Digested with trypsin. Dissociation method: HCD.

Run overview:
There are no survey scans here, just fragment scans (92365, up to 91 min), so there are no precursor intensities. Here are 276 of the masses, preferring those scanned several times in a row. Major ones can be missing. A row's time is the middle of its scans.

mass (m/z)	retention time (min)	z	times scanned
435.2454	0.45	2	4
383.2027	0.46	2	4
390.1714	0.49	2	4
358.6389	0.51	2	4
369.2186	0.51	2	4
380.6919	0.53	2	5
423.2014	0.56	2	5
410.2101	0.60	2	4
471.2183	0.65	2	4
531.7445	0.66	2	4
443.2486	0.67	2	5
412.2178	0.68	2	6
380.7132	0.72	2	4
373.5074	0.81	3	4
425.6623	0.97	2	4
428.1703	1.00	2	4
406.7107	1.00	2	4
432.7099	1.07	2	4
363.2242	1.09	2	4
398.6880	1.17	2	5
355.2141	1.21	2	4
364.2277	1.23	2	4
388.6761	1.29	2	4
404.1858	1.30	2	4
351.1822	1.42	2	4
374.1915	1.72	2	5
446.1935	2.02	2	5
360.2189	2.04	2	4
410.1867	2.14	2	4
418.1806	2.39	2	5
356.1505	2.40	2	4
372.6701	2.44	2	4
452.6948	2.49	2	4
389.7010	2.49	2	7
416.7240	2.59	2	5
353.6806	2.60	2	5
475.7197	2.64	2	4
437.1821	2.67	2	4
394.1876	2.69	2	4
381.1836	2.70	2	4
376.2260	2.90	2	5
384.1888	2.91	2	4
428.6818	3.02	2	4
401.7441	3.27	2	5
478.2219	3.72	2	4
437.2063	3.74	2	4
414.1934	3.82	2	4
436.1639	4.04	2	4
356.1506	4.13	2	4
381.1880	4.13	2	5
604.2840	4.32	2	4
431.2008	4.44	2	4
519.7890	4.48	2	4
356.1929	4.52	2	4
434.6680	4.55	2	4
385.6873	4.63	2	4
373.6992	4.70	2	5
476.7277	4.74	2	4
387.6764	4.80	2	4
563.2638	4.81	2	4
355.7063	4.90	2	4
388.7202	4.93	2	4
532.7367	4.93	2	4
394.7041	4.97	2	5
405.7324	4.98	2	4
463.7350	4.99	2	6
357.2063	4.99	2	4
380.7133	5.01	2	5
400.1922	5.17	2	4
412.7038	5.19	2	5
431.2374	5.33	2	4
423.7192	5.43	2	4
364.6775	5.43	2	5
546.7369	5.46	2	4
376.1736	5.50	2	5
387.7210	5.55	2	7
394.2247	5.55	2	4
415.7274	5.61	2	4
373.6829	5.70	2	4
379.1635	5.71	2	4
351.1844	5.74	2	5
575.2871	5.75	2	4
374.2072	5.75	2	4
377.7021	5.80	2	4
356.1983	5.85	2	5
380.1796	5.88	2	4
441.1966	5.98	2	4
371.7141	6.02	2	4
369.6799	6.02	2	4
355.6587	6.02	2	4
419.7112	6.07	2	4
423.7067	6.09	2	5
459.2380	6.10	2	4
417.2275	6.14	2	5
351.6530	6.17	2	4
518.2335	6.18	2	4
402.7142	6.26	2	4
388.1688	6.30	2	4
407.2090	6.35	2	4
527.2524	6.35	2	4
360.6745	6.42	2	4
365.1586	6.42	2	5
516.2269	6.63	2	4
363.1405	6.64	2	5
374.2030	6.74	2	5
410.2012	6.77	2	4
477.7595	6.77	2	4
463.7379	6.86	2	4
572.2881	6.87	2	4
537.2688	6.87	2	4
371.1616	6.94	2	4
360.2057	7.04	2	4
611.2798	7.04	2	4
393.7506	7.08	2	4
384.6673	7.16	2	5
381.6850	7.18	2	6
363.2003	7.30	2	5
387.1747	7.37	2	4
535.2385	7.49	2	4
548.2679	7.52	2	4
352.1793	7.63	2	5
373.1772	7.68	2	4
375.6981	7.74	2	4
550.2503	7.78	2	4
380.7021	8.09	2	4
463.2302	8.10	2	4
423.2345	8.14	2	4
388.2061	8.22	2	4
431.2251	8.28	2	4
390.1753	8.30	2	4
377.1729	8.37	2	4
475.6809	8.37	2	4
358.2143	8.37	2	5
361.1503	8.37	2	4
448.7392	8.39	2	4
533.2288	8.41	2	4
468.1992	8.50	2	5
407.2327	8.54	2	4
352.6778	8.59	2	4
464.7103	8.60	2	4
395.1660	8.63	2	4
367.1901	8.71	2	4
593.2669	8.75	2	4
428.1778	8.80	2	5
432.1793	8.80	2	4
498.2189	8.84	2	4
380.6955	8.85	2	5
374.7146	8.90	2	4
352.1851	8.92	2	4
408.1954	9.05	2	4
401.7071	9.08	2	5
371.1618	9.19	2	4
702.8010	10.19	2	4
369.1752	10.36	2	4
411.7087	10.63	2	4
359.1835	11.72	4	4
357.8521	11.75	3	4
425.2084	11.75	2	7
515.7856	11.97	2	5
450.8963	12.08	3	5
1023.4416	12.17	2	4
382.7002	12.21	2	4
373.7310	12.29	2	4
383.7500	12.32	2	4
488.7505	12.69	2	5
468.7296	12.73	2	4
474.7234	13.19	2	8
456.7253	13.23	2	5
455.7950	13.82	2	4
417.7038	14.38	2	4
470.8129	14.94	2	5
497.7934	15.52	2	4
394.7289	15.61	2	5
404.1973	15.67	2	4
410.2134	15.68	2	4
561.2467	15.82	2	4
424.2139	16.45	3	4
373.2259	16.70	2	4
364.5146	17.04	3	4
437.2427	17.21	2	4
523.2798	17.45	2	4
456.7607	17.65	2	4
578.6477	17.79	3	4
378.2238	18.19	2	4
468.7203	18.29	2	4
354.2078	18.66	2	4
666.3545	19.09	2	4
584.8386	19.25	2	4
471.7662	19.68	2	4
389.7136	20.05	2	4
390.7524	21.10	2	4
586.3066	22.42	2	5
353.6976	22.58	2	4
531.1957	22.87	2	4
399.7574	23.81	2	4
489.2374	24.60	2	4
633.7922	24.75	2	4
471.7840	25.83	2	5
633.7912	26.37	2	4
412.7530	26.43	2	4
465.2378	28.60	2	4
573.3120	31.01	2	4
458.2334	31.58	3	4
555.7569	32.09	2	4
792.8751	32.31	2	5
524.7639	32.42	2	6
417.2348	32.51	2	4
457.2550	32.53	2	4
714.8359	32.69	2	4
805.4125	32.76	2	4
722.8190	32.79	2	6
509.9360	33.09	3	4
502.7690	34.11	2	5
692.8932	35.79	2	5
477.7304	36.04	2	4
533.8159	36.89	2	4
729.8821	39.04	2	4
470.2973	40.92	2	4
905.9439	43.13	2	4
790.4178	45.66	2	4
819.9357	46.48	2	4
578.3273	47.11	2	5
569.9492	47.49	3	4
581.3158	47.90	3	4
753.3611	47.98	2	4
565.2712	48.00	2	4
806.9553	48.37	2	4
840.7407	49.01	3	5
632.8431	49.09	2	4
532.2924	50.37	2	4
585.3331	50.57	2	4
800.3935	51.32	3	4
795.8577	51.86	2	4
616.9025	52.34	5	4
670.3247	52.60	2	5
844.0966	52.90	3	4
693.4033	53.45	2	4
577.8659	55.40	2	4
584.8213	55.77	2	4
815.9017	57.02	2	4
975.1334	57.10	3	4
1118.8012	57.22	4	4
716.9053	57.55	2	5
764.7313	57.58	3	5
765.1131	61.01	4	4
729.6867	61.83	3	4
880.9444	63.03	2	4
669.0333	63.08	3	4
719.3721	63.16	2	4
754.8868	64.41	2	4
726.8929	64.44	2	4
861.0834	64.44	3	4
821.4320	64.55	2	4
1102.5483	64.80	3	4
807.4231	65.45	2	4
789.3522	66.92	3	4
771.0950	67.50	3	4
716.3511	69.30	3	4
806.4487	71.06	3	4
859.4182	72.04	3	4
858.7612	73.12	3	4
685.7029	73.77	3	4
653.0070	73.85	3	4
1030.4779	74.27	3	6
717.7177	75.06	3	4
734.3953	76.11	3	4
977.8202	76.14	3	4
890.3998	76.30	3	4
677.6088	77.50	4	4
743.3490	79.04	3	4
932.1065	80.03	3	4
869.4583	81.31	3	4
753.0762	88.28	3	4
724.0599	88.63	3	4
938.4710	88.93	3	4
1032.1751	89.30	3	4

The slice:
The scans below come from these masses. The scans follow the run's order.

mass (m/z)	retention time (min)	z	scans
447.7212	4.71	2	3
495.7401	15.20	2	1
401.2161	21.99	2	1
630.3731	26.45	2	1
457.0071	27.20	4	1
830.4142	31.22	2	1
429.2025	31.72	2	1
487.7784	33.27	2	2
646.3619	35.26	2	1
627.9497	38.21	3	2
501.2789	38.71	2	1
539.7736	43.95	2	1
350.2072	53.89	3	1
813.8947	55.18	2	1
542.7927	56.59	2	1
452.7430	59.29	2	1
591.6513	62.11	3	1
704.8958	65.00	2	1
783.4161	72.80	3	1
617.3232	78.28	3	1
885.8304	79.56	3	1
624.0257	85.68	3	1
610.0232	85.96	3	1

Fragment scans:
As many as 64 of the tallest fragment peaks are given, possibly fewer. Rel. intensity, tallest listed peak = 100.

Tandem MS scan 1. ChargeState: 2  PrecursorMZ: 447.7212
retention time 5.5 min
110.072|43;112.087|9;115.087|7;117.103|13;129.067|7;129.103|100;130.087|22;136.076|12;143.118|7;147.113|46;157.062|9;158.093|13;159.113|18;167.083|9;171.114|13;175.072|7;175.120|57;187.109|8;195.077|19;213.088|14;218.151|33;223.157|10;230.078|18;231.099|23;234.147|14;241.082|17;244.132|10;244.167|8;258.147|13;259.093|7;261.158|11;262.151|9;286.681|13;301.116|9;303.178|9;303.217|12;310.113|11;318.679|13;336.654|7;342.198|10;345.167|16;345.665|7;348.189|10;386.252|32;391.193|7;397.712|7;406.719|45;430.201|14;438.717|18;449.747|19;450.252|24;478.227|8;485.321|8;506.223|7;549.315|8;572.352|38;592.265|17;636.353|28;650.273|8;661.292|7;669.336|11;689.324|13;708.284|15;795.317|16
Best candidate: EESVM[Oxidation]KR (moderate, 80%) or something unlisted (very low, 20%)
Annotated peaks: 112.087: imm R-NH3 | 158.093: y(1)-NH3 | 175.120: y(1) | 231.099: a(2) | 241.082: b(2)-H2O | 259.093: b(2) | 286.681: y(5)-CH4SO^2+ | 303.217: y(2) | 318.679: y(5)^2+ | 386.252: y(3)-CH4SO | 438.717: precursor-H2O^2+ | 450.252: y(3) | 485.321: y(4)-CH4SO | 549.315: y(4) | 572.352: y(5)-CH4SO | 636.353: y(5)

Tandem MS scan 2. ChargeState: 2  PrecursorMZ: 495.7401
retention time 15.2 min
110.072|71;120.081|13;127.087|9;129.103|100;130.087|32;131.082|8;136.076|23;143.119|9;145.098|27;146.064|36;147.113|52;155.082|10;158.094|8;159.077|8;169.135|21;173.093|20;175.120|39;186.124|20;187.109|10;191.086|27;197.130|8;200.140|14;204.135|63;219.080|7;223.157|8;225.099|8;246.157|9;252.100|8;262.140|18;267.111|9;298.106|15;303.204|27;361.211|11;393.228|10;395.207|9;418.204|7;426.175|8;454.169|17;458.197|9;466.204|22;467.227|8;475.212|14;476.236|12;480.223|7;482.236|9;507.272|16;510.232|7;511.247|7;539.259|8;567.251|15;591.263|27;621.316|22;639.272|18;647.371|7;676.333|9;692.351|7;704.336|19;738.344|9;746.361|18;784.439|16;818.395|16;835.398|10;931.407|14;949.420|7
Best candidate: ATNIDDVDK (very high, 99%)
Annotated peaks: 129.103: y(1)-H2O | 130.087: y(1)-NH3 | 145.098: a(2) | 147.113: y(1) | 155.082: b(2)-H2O | 173.093: b(2) | 262.140: y(2) | 361.211: y(3) | 476.236: y(4) | 591.263: y(5) | 818.395: y(7)

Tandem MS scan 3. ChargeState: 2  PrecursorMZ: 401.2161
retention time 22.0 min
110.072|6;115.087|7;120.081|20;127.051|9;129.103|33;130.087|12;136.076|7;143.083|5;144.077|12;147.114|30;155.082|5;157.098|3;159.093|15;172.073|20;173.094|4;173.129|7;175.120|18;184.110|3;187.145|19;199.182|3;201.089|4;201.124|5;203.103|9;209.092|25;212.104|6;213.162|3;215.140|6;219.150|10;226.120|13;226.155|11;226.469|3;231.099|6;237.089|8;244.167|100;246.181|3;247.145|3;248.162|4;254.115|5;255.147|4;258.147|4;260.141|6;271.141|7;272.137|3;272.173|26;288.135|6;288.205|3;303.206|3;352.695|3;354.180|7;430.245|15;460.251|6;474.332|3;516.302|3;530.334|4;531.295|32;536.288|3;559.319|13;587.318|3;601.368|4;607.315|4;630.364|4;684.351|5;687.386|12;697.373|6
Best candidate: NGVTWPK (very high, 99%)
Annotated peaks: 129.103: y(1)-H2O | 130.087: y(1)-NH3 | 144.077: a(2) | 147.114: y(1) | 157.098: int GV | 159.093: imm W | 172.073: b(2) | 173.129: int VT-CO | 201.124: int VT | 226.155: y(2)-H2O | 244.167: y(2) | 254.115: b(3)-NH3 | 258.147: int GVT | 260.141: int TW-CO | 271.141: b(3) | 288.135: int TW | 354.180: b(4)-H2O | 430.245: y(3) | 531.295: y(4) | 630.364: y(5) | 687.386: y(6)

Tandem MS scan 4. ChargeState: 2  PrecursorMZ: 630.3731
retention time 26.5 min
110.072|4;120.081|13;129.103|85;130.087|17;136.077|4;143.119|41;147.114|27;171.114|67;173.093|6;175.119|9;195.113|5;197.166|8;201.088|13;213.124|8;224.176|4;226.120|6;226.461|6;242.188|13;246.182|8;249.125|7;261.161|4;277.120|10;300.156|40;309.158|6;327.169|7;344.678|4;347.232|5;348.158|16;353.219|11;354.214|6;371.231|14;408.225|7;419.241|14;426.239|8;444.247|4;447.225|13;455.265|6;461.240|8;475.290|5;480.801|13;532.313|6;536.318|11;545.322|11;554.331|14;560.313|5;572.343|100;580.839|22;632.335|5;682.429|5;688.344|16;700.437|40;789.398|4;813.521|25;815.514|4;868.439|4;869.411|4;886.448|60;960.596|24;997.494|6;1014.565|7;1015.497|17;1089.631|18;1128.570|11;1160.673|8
Best candidate: VAEFLKPGATVK (very high, 99%)
Annotated peaks: 120.081: imm F | 129.103: y(1)-H2O | 130.087: y(1)-NH3 | 143.119: a(2) | 147.114: y(1) | 171.114: b(2) | 173.093: int AT | 201.088: int AE | 226.120: int PGA | 242.188: int LK | 246.182: y(2) | 249.125: int EF-CO | 261.161: int FL | 277.120: int EF | 300.156: b(3) | 327.169: int PGAT | 347.232: y(3) | 348.158: int AEF | 354.214: int KPGA | 426.239: int PGATV | 447.225: b(4) | 461.240: int AEFL | 475.290: y(5) | 480.801: y(9)^2+ | 532.313: a(5) | 536.318: y(10)-H2O^2+ | 545.322: y(10)^2+ | 554.331: y(6)-H2O | 560.313: b(5) | 572.343: y(6) | 580.839: y(11)^2+ | 682.429: y(7)-H2O | 700.437: y(7) | 813.521: y(8) | 960.596: y(9) | 1014.565: b(10) | 1089.631: y(10) | 1160.673: y(11)

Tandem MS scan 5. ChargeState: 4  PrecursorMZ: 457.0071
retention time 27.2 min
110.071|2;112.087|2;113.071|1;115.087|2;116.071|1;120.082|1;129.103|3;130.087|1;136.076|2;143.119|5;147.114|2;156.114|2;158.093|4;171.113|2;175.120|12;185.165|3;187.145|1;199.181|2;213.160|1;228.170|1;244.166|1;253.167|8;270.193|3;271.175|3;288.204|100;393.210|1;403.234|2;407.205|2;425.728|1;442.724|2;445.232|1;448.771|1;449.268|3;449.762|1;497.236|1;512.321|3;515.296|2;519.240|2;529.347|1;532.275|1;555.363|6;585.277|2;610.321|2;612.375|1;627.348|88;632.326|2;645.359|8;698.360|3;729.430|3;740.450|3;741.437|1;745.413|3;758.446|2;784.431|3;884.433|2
Best candidate: GHIHPN[Deamidated]GVAVLTLDRPK (moderate, 80%) or something unlisted (very low, 20%)
Annotated peaks: 110.071: imm H | 112.087: imm R-NH3 | 129.103: y(1)-H2O | 130.087: y(1)-NH3 | 147.114: y(1) | 244.166: y(2) | 407.205: b(8)^2+ | 442.724: b(9)^2+ | 445.232: b(4) | 515.296: y(4) | 729.430: y(6) | 884.433: b(9)

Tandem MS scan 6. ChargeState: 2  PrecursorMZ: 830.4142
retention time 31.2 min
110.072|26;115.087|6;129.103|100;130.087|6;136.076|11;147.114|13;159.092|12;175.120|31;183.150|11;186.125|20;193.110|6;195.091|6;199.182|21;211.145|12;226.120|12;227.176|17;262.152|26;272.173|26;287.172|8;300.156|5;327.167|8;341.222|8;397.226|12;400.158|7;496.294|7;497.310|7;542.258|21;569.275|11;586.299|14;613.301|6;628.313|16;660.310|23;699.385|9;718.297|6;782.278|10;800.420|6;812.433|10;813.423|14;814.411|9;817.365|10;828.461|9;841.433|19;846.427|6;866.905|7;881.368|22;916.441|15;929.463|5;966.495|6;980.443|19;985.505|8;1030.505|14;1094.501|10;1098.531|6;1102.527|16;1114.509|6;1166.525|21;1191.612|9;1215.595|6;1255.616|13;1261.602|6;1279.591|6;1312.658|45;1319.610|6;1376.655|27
Best candidate: LINPQTM[Oxidation]M[Oxidation]LGQEPR (very high, 99%)
Annotated peaks: 175.120: y(1) | 199.182: a(2) | 227.176: b(2) | 272.173: y(2) | 327.167: int PQT | 341.222: b(3) | 569.275: y(5)-NH3 | 586.299: y(5) | 628.313: y(11)-CH4SO^2+ | 660.310: y(11)^2+ | 699.385: y(6) | 814.411: b(7) | 846.427: y(7) | 1030.505: y(9)-CH4SO | 1094.501: y(9) | 1255.616: y(11)-CH4SO | 1319.610: y(11)

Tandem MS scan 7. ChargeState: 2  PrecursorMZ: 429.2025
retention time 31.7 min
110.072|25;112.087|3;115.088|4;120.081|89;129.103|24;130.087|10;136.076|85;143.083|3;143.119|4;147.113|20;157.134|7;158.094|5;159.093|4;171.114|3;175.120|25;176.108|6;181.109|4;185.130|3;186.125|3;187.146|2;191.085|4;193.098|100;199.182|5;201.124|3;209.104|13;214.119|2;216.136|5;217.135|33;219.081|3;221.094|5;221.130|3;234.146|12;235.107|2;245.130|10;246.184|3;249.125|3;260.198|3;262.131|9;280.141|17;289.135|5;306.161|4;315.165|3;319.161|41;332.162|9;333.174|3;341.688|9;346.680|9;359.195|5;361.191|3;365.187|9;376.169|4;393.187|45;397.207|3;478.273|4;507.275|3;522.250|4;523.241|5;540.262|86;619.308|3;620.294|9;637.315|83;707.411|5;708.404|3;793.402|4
Best candidate: GYPFSMR (high, 90%)
Annotated peaks: 112.087: imm R-NH3 | 120.081: imm F | 136.076: imm Y | 158.094: y(1)-NH3 | 175.120: y(1) | 191.085: int SM-CO | 193.098: a(2) | 217.135: int PF-CO | 219.081: int SM | 221.094: b(2) | 235.107: int FS | 245.130: int PF | 289.135: y(2)-NH3 | 306.161: y(2) | 319.161: y(5)^2+ | 332.162: int PFS | 376.169: y(3)-NH3 | 522.250: y(4)-H2O | 540.262: y(4) | 619.308: y(5)-H2O | 620.294: y(5)-NH3 | 637.315: y(5)

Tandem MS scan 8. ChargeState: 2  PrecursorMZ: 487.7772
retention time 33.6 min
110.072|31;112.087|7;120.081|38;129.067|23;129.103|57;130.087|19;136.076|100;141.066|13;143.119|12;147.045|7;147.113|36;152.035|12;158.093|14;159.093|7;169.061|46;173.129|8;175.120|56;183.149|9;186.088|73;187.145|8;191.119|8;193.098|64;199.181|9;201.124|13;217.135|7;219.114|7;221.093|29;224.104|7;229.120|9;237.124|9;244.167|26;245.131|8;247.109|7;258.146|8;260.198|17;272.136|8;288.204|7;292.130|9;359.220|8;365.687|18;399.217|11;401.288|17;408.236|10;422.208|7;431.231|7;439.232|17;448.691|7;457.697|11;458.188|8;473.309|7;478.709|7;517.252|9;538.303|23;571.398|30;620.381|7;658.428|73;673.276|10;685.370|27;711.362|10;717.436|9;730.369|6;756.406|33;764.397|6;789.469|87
Best candidate: GQMSGILIR (very high, 99%)
Annotated peaks: 112.087: imm R-NH3 | 158.093: a(2) | 169.061: b(2)-NH3 | 175.120: y(1) | 186.088: b(2) | 258.146: int SGI | 288.204: y(2) | 401.288: y(3) | 571.398: y(5) | 658.428: y(6) | 789.469: y(7)

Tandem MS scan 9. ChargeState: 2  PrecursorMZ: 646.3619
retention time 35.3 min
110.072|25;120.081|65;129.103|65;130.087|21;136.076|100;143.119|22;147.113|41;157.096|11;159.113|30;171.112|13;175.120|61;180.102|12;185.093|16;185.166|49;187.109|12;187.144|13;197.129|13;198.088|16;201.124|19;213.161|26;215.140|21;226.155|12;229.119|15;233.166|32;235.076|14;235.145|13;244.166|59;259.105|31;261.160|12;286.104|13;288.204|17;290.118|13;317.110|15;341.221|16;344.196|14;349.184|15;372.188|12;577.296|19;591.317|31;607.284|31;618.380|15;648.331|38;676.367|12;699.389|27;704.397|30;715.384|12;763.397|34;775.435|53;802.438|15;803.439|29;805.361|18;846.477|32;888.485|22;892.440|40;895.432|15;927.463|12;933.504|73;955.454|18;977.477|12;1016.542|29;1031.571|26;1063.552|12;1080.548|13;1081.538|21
Best candidate: FIADQVAPFKR (high, 90%)
Annotated peaks: 120.081: imm F | 175.120: y(1) | 233.166: a(2) | 261.160: b(2) | 618.380: y(5) | 1031.571: y(9)

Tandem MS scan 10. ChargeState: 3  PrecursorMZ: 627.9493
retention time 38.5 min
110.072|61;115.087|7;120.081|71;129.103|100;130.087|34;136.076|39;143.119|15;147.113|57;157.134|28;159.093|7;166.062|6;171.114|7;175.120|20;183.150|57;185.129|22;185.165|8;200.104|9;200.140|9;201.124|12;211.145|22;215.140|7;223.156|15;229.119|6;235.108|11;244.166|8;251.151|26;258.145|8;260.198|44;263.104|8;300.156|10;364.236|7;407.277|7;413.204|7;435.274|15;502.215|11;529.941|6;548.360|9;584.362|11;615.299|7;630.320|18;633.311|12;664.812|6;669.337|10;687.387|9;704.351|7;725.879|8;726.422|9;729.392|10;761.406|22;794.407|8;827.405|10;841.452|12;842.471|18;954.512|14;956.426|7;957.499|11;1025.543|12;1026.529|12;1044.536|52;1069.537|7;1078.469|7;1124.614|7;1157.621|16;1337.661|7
Best candidate: none found

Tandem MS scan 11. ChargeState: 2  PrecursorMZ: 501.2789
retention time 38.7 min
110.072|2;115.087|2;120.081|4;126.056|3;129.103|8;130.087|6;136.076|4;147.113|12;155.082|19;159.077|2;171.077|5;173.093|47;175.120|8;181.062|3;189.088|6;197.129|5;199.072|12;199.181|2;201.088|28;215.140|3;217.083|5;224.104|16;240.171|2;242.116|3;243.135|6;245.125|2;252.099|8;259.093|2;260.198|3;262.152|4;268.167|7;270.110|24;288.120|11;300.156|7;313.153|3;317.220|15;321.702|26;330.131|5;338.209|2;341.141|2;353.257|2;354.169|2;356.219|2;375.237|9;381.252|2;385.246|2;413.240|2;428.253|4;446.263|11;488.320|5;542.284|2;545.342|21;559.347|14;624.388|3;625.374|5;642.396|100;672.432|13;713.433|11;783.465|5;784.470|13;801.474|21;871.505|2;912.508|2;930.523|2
Best candidate: AEELLEGLK (very high, 98%)
Annotated peaks: 129.103: y(1)-H2O | 130.087: y(1)-NH3 | 147.113: y(1) | 173.093: a(2) | 201.088: b(2) | 260.198: y(2) | 300.156: int LEG | 317.220: y(3) | 330.131: b(3) | 338.209: int ELL-H2O | 356.219: int ELL | 413.240: int LLEG | 428.253: y(4)-H2O | 446.263: y(4) | 559.347: y(5) | 672.432: y(6) | 783.465: y(7)-H2O | 801.474: y(7) | 912.508: y(8)-H2O | 930.523: y(8)

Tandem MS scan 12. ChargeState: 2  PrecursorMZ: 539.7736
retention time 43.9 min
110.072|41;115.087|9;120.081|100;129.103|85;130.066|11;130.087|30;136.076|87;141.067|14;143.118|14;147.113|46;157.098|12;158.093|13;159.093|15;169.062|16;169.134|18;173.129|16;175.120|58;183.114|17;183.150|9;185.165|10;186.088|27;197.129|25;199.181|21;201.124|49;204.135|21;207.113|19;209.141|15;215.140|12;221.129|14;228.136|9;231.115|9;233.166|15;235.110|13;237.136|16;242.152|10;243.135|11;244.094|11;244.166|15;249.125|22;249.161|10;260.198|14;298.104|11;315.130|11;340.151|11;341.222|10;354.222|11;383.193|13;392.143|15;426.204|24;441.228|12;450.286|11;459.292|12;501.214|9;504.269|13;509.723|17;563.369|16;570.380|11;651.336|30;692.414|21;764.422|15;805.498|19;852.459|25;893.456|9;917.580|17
Best candidate: ANELFDELK (very high, 99%)
Annotated peaks: 120.081: imm F | 129.103: y(1)-H2O | 130.087: y(1)-NH3 | 147.113: y(1) | 158.093: a(2) | 169.062: b(2)-NH3 | 186.088: b(2) | 260.198: y(2) | 298.104: b(3)-NH3 | 315.130: b(3) | 504.269: y(4) | 651.336: y(5) | 764.422: y(6) | 893.456: y(7)

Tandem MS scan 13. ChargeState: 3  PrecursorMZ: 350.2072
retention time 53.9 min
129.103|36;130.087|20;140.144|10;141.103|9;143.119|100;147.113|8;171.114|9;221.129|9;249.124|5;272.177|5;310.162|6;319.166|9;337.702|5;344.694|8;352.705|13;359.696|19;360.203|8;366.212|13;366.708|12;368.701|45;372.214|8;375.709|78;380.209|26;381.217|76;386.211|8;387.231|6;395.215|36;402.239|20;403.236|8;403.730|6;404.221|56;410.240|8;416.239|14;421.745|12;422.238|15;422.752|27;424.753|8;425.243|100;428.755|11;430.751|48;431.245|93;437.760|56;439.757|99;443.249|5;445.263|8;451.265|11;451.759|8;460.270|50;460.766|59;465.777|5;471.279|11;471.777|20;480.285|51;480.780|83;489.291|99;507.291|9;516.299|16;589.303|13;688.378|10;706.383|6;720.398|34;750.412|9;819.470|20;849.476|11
Best candidate: AKIVDFDLK (low, 50%) or something unlisted (low, 50%)
Annotated peaks: 129.103: y(1)-H2O | 130.087: y(1)-NH3 | 147.113: y(1) | 310.162: y(5)-H2O^2+ | 319.166: y(5)^2+ | 337.702: b(6)^2+ | 359.696: y(6)-H2O^2+ | 368.701: y(6)^2+ | 386.211: b(7)-H2O^2+ | 395.215: b(7)^2+ | 416.239: y(7)-H2O^2+ | 425.243: y(7)^2+ | 443.249: b(8)-NH3^2+ | 451.759: b(8)^2+ | 480.285: y(8)-H2O^2+ | 480.780: y(8)-NH3^2+ | 489.291: y(8)^2+ | 849.476: y(7)

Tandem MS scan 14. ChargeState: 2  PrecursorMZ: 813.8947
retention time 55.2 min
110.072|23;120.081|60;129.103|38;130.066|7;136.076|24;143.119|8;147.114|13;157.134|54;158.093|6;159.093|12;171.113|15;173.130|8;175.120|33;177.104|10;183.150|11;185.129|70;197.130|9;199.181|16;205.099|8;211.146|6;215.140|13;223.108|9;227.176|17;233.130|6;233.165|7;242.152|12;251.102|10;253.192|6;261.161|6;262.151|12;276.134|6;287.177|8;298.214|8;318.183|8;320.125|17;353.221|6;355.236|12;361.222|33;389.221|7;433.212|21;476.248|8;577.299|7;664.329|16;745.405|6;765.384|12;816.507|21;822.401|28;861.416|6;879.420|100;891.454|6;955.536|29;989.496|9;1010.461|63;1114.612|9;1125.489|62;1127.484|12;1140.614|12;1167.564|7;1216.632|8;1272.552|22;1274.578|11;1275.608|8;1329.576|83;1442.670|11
Best candidate: ALIGFDMGGTSTDVSR (very high, 99%)
Annotated peaks: 120.081: imm F | 143.119: int IG-CO | 157.134: a(2) | 158.093: y(1)-NH3 | 171.113: int IG | 175.120: y(1) | 177.104: int GF-CO | 185.129: b(2) | 199.181: int LI-CO | 205.099: int GF | 227.176: int LI | 262.151: y(2) | 298.214: b(3) | 318.183: int IGF | 320.125: int GFD | 355.236: b(4) | 361.222: y(3) | 433.212: int IGFD | 476.248: y(4) | 577.299: y(5) | 664.329: y(6) | 765.384: y(7) | 822.401: y(8) | 861.416: y(9)-H2O | 879.420: y(9) | 1010.461: y(10) | 1125.489: y(11) | 1272.552: y(12) | 1329.576: y(13) | 1442.670: y(14)

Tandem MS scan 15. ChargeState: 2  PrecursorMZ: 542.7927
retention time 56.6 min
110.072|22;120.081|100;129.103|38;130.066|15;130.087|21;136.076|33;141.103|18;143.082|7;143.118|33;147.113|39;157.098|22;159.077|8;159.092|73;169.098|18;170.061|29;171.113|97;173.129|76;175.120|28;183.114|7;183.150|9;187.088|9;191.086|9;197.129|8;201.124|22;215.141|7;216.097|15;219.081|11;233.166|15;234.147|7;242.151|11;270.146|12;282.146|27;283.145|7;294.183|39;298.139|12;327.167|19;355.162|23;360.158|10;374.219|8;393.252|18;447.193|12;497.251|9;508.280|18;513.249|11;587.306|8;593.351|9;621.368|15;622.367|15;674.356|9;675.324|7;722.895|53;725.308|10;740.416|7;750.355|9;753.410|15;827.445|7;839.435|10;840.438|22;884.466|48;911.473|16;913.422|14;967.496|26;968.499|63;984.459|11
Best candidate: SIGSFFSALR (very high, 99%)
Annotated peaks: 120.081: imm F | 173.129: a(2) | 175.120: y(1) | 183.114: b(2)-H2O | 201.124: b(2) | 327.167: b(4)-H2O | 740.416: y(6) | 827.445: y(7) | 884.466: y(8)

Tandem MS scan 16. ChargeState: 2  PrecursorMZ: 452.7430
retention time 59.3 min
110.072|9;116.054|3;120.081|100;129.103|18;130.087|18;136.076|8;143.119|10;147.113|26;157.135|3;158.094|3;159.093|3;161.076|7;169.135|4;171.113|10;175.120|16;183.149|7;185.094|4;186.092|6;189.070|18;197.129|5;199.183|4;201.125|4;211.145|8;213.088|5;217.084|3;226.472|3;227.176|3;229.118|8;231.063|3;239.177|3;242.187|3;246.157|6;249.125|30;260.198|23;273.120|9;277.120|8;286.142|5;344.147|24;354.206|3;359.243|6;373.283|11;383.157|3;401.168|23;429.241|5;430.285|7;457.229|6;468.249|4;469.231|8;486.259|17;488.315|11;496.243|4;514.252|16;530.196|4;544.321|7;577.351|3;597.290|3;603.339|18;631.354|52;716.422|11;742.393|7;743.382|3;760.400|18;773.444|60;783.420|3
Best candidate: MGLDDLLK (very high, 99%)
Annotated peaks: 129.103: y(1)-H2O | 130.087: y(1)-NH3 | 147.113: y(1) | 161.076: a(2) | 189.070: b(2) | 242.187: y(2)-H2O | 260.198: y(2) | 286.142: int GLD | 344.147: int LDD | 373.283: y(3) | 401.168: int GLDD | 457.229: int LDDL | 488.315: y(4) | 603.339: y(5) | 716.422: y(6) | 773.444: y(7)

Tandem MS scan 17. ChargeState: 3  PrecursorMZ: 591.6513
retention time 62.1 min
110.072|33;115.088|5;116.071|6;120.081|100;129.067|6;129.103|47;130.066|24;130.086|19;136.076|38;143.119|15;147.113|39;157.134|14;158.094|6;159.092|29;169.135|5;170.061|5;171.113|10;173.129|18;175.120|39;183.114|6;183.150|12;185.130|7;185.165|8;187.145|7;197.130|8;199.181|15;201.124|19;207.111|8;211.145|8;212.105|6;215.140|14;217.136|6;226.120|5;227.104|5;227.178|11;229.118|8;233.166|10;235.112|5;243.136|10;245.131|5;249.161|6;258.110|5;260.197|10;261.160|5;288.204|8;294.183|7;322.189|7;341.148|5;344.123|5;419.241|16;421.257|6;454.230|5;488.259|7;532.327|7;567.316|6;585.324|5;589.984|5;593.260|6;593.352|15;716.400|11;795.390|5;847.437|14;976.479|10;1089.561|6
Best candidate: ILEQTVLEMNNDLIK (very high, 99%)
Annotated peaks: 129.103: y(1)-H2O | 130.086: y(1)-NH3 | 147.113: y(1) | 187.145: y(3)^2+ | 199.181: a(2) | 227.178: b(2) | 260.197: y(2) | 567.316: b(5)-H2O | 585.324: b(5) | 716.400: y(6) | 847.437: y(7) | 976.479: y(8) | 1089.561: y(9)

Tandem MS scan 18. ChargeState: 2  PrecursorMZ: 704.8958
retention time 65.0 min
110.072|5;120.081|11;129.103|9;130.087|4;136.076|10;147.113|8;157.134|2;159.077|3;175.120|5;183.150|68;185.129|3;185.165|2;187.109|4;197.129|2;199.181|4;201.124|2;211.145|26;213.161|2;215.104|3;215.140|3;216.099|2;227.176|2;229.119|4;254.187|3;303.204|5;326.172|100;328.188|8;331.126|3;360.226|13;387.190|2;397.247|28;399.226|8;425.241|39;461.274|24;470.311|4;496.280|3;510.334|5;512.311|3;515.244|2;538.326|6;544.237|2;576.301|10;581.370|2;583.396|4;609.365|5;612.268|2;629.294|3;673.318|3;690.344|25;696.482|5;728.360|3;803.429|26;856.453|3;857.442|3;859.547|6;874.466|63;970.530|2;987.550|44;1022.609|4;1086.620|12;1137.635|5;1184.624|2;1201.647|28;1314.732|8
Best candidate: TGIDYYILPVVR (high, 90%)
Annotated peaks: 136.076: imm Y | 159.077: b(2) | 175.120: y(1) | 387.190: b(4) | 470.311: y(4) | 583.396: y(5) | 696.482: y(6) | 859.547: y(7) | 1022.609: y(8) | 1137.635: y(9)

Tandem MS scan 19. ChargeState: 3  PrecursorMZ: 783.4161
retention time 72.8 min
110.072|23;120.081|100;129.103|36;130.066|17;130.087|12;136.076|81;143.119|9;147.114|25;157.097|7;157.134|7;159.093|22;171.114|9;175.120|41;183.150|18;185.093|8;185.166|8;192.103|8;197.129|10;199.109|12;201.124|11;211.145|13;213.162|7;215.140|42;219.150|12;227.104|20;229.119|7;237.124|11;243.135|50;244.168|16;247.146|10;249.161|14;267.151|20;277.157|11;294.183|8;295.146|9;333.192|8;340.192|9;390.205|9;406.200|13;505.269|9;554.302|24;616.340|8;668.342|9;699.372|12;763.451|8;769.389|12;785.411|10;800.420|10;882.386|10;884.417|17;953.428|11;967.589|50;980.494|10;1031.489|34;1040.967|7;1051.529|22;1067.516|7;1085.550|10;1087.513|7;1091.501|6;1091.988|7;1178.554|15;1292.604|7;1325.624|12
Best candidate: MAIVHDIAEAIVGDITPSDGVPK (high, 90%)
Annotated peaks: 110.072: imm H | 129.103: y(1)-H2O | 130.087: y(1)-NH3 | 147.114: y(1) | 244.168: y(2) | 699.372: y(7) | 800.420: y(8) | 980.494: b(9) | 1051.529: b(10) | 1085.550: y(11)

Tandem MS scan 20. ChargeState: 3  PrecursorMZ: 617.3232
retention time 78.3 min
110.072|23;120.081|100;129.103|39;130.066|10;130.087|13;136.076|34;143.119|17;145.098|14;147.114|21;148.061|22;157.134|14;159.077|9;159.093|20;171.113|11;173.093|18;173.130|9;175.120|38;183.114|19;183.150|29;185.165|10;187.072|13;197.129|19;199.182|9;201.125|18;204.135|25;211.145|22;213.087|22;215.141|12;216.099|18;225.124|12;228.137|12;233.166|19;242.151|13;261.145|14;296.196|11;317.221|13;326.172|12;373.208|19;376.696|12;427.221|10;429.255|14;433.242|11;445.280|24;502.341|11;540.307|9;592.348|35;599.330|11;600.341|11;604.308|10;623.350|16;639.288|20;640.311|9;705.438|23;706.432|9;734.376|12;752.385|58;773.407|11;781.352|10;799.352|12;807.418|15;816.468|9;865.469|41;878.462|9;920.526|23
Best candidate: ATTEDGELISQLFGAIGK (high, 90%)
Annotated peaks: 120.081: imm F | 129.103: y(1)-H2O | 130.087: y(1)-NH3 | 145.098: a(2) | 147.114: y(1) | 173.093: b(2) | 204.135: y(2) | 242.151: int GAI | 317.221: y(3) | 445.280: y(5) | 592.348: y(6) | 705.438: y(7) | 799.352: b(8)-H2O | 816.468: y(8)-NH3 | 920.526: y(9)

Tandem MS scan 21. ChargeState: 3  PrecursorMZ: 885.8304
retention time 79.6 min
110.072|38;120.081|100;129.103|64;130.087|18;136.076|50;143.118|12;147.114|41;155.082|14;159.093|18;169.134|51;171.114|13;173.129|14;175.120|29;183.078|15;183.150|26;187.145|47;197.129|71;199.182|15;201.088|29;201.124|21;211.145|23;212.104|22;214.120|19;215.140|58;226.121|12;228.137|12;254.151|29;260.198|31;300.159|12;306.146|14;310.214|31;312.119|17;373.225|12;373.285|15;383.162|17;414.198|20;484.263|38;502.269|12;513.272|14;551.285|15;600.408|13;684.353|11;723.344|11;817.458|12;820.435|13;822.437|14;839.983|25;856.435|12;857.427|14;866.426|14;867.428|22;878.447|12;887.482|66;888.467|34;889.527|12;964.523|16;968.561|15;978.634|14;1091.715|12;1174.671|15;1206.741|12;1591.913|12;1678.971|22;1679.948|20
Best candidate: ITLSSFASAVSGGTGLDLHQLNIILK (high, 90%)
Annotated peaks: 110.072: imm H | 120.081: imm F | 129.103: y(1)-H2O | 130.087: y(1)-NH3 | 147.114: y(1) | 187.145: y(3)^2+ | 197.129: b(2)-H2O | 215.140: b(2) | 260.198: y(2) | 306.146: int SFA | 310.214: b(3)-H2O | 373.285: y(3) | 600.408: y(5) | 839.983: y(16)^2+ | 878.447: b(9) | 889.527: y(17)^2+ | 968.561: y(19)^2+ | 978.634: y(8) | 1091.715: y(9) | 1206.741: y(10) | 1591.913: y(15) | 1678.971: y(16)

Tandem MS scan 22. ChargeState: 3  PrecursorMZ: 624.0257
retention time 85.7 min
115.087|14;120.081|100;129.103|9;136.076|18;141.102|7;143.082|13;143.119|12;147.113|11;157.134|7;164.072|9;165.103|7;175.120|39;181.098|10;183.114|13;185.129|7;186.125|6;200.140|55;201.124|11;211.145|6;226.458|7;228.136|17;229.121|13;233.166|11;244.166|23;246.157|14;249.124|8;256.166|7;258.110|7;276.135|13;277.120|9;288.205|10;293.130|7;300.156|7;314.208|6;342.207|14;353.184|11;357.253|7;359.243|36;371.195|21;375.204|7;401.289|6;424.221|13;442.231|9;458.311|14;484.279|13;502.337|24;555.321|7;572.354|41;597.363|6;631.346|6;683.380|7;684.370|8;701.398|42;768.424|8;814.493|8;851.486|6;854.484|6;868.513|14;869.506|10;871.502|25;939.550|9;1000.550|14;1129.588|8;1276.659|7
Best candidate: EQLAIAQFAESLLVIPK (high, 90%)
Annotated peaks: 120.081: imm F | 129.103: y(1)-H2O | 147.113: y(1) | 244.166: y(2) | 258.110: b(2) | 314.208: int SLL | 353.184: b(3)-H2O | 357.253: y(3) | 371.195: b(3) | 424.221: b(4)-H2O | 442.231: b(4) | 555.321: b(5)
Another precursor seems to contribute: AALDLLFEEGLENVIAR (3+, m/z 625.00): 143.082: b(2) | 175.120: y(1) | 246.157: y(2) | 256.166: b(3) | 359.243: y(3) | 458.311: y(4) | 484.279: b(5) | 572.354: y(5) | 597.363: b(6) | 701.398: y(6) | 871.502: y(8) | 1000.550: y(9) | 1129.588: y(10) | 1276.659: y(11)

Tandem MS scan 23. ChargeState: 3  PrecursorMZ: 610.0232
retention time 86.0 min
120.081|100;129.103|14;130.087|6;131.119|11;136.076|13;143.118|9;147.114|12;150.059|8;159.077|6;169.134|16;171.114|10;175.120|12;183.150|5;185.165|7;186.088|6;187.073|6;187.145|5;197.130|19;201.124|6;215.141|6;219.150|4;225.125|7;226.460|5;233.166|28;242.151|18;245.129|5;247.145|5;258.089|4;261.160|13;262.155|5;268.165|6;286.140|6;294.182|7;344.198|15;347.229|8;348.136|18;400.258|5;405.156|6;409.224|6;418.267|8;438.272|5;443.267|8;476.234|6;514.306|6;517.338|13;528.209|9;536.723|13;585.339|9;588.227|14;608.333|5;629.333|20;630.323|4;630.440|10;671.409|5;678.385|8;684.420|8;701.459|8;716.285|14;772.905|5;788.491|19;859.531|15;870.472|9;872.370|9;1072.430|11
Best candidate: IQPVFVADVASAIVASLK (very high, 99%)
Annotated peaks: 120.081: imm F | 129.103: y(1)-H2O | 130.087: y(1)-NH3 | 147.114: y(1) | 201.124: y(4)-NH3^2+ | 225.125: b(2)-NH3 | 242.151: b(2) | 286.140: int VAD | 344.198: int PVF | 347.229: y(3) | 400.258: y(4)-H2O | 418.267: y(4) | 438.272: b(4) | 443.267: int PVFV | 514.306: int PVFVA | 517.338: y(5) | 585.339: b(5) | 629.333: int PVFVAD | 684.420: b(6) | 701.459: y(7) | 788.491: y(8) | 859.531: y(9) | 870.472: b(8)

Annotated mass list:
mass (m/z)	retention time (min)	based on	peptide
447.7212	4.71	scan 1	EESVM[Oxidation]KR (uncertain)
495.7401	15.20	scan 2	ATNIDDVDK
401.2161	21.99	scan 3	NGVTWPK
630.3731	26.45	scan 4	VAEFLKPGATVK
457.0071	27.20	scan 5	GHIHPN[Deamidated]GVAVLTLDRPK (uncertain)
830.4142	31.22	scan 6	LINPQTM[Oxidation]M[Oxidation]LGQEPR
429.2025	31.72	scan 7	GYPFSMR
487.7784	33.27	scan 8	GQMSGILIR
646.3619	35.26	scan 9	FIADQVAPFKR
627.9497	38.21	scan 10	not assigned
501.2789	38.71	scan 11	AEELLEGLK
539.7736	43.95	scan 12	ANELFDELK
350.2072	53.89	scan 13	AKIVDFDLK (uncertain)
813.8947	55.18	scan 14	ALIGFDMGGTSTDVSR
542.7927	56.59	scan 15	SIGSFFSALR
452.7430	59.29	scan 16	MGLDDLLK
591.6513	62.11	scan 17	ILEQTVLEMNNDLIK
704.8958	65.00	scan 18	TGIDYYILPVVR
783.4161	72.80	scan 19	MAIVHDIAEAIVGDITPSDGVPK
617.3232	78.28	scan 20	ATTEDGELISQLFGAIGK
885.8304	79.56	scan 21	ITLSSFASAVSGGTGLDLHQLNIILK
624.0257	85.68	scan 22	EQLAIAQFAESLLVIPK
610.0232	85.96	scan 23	IQPVFVADVASAIVASLK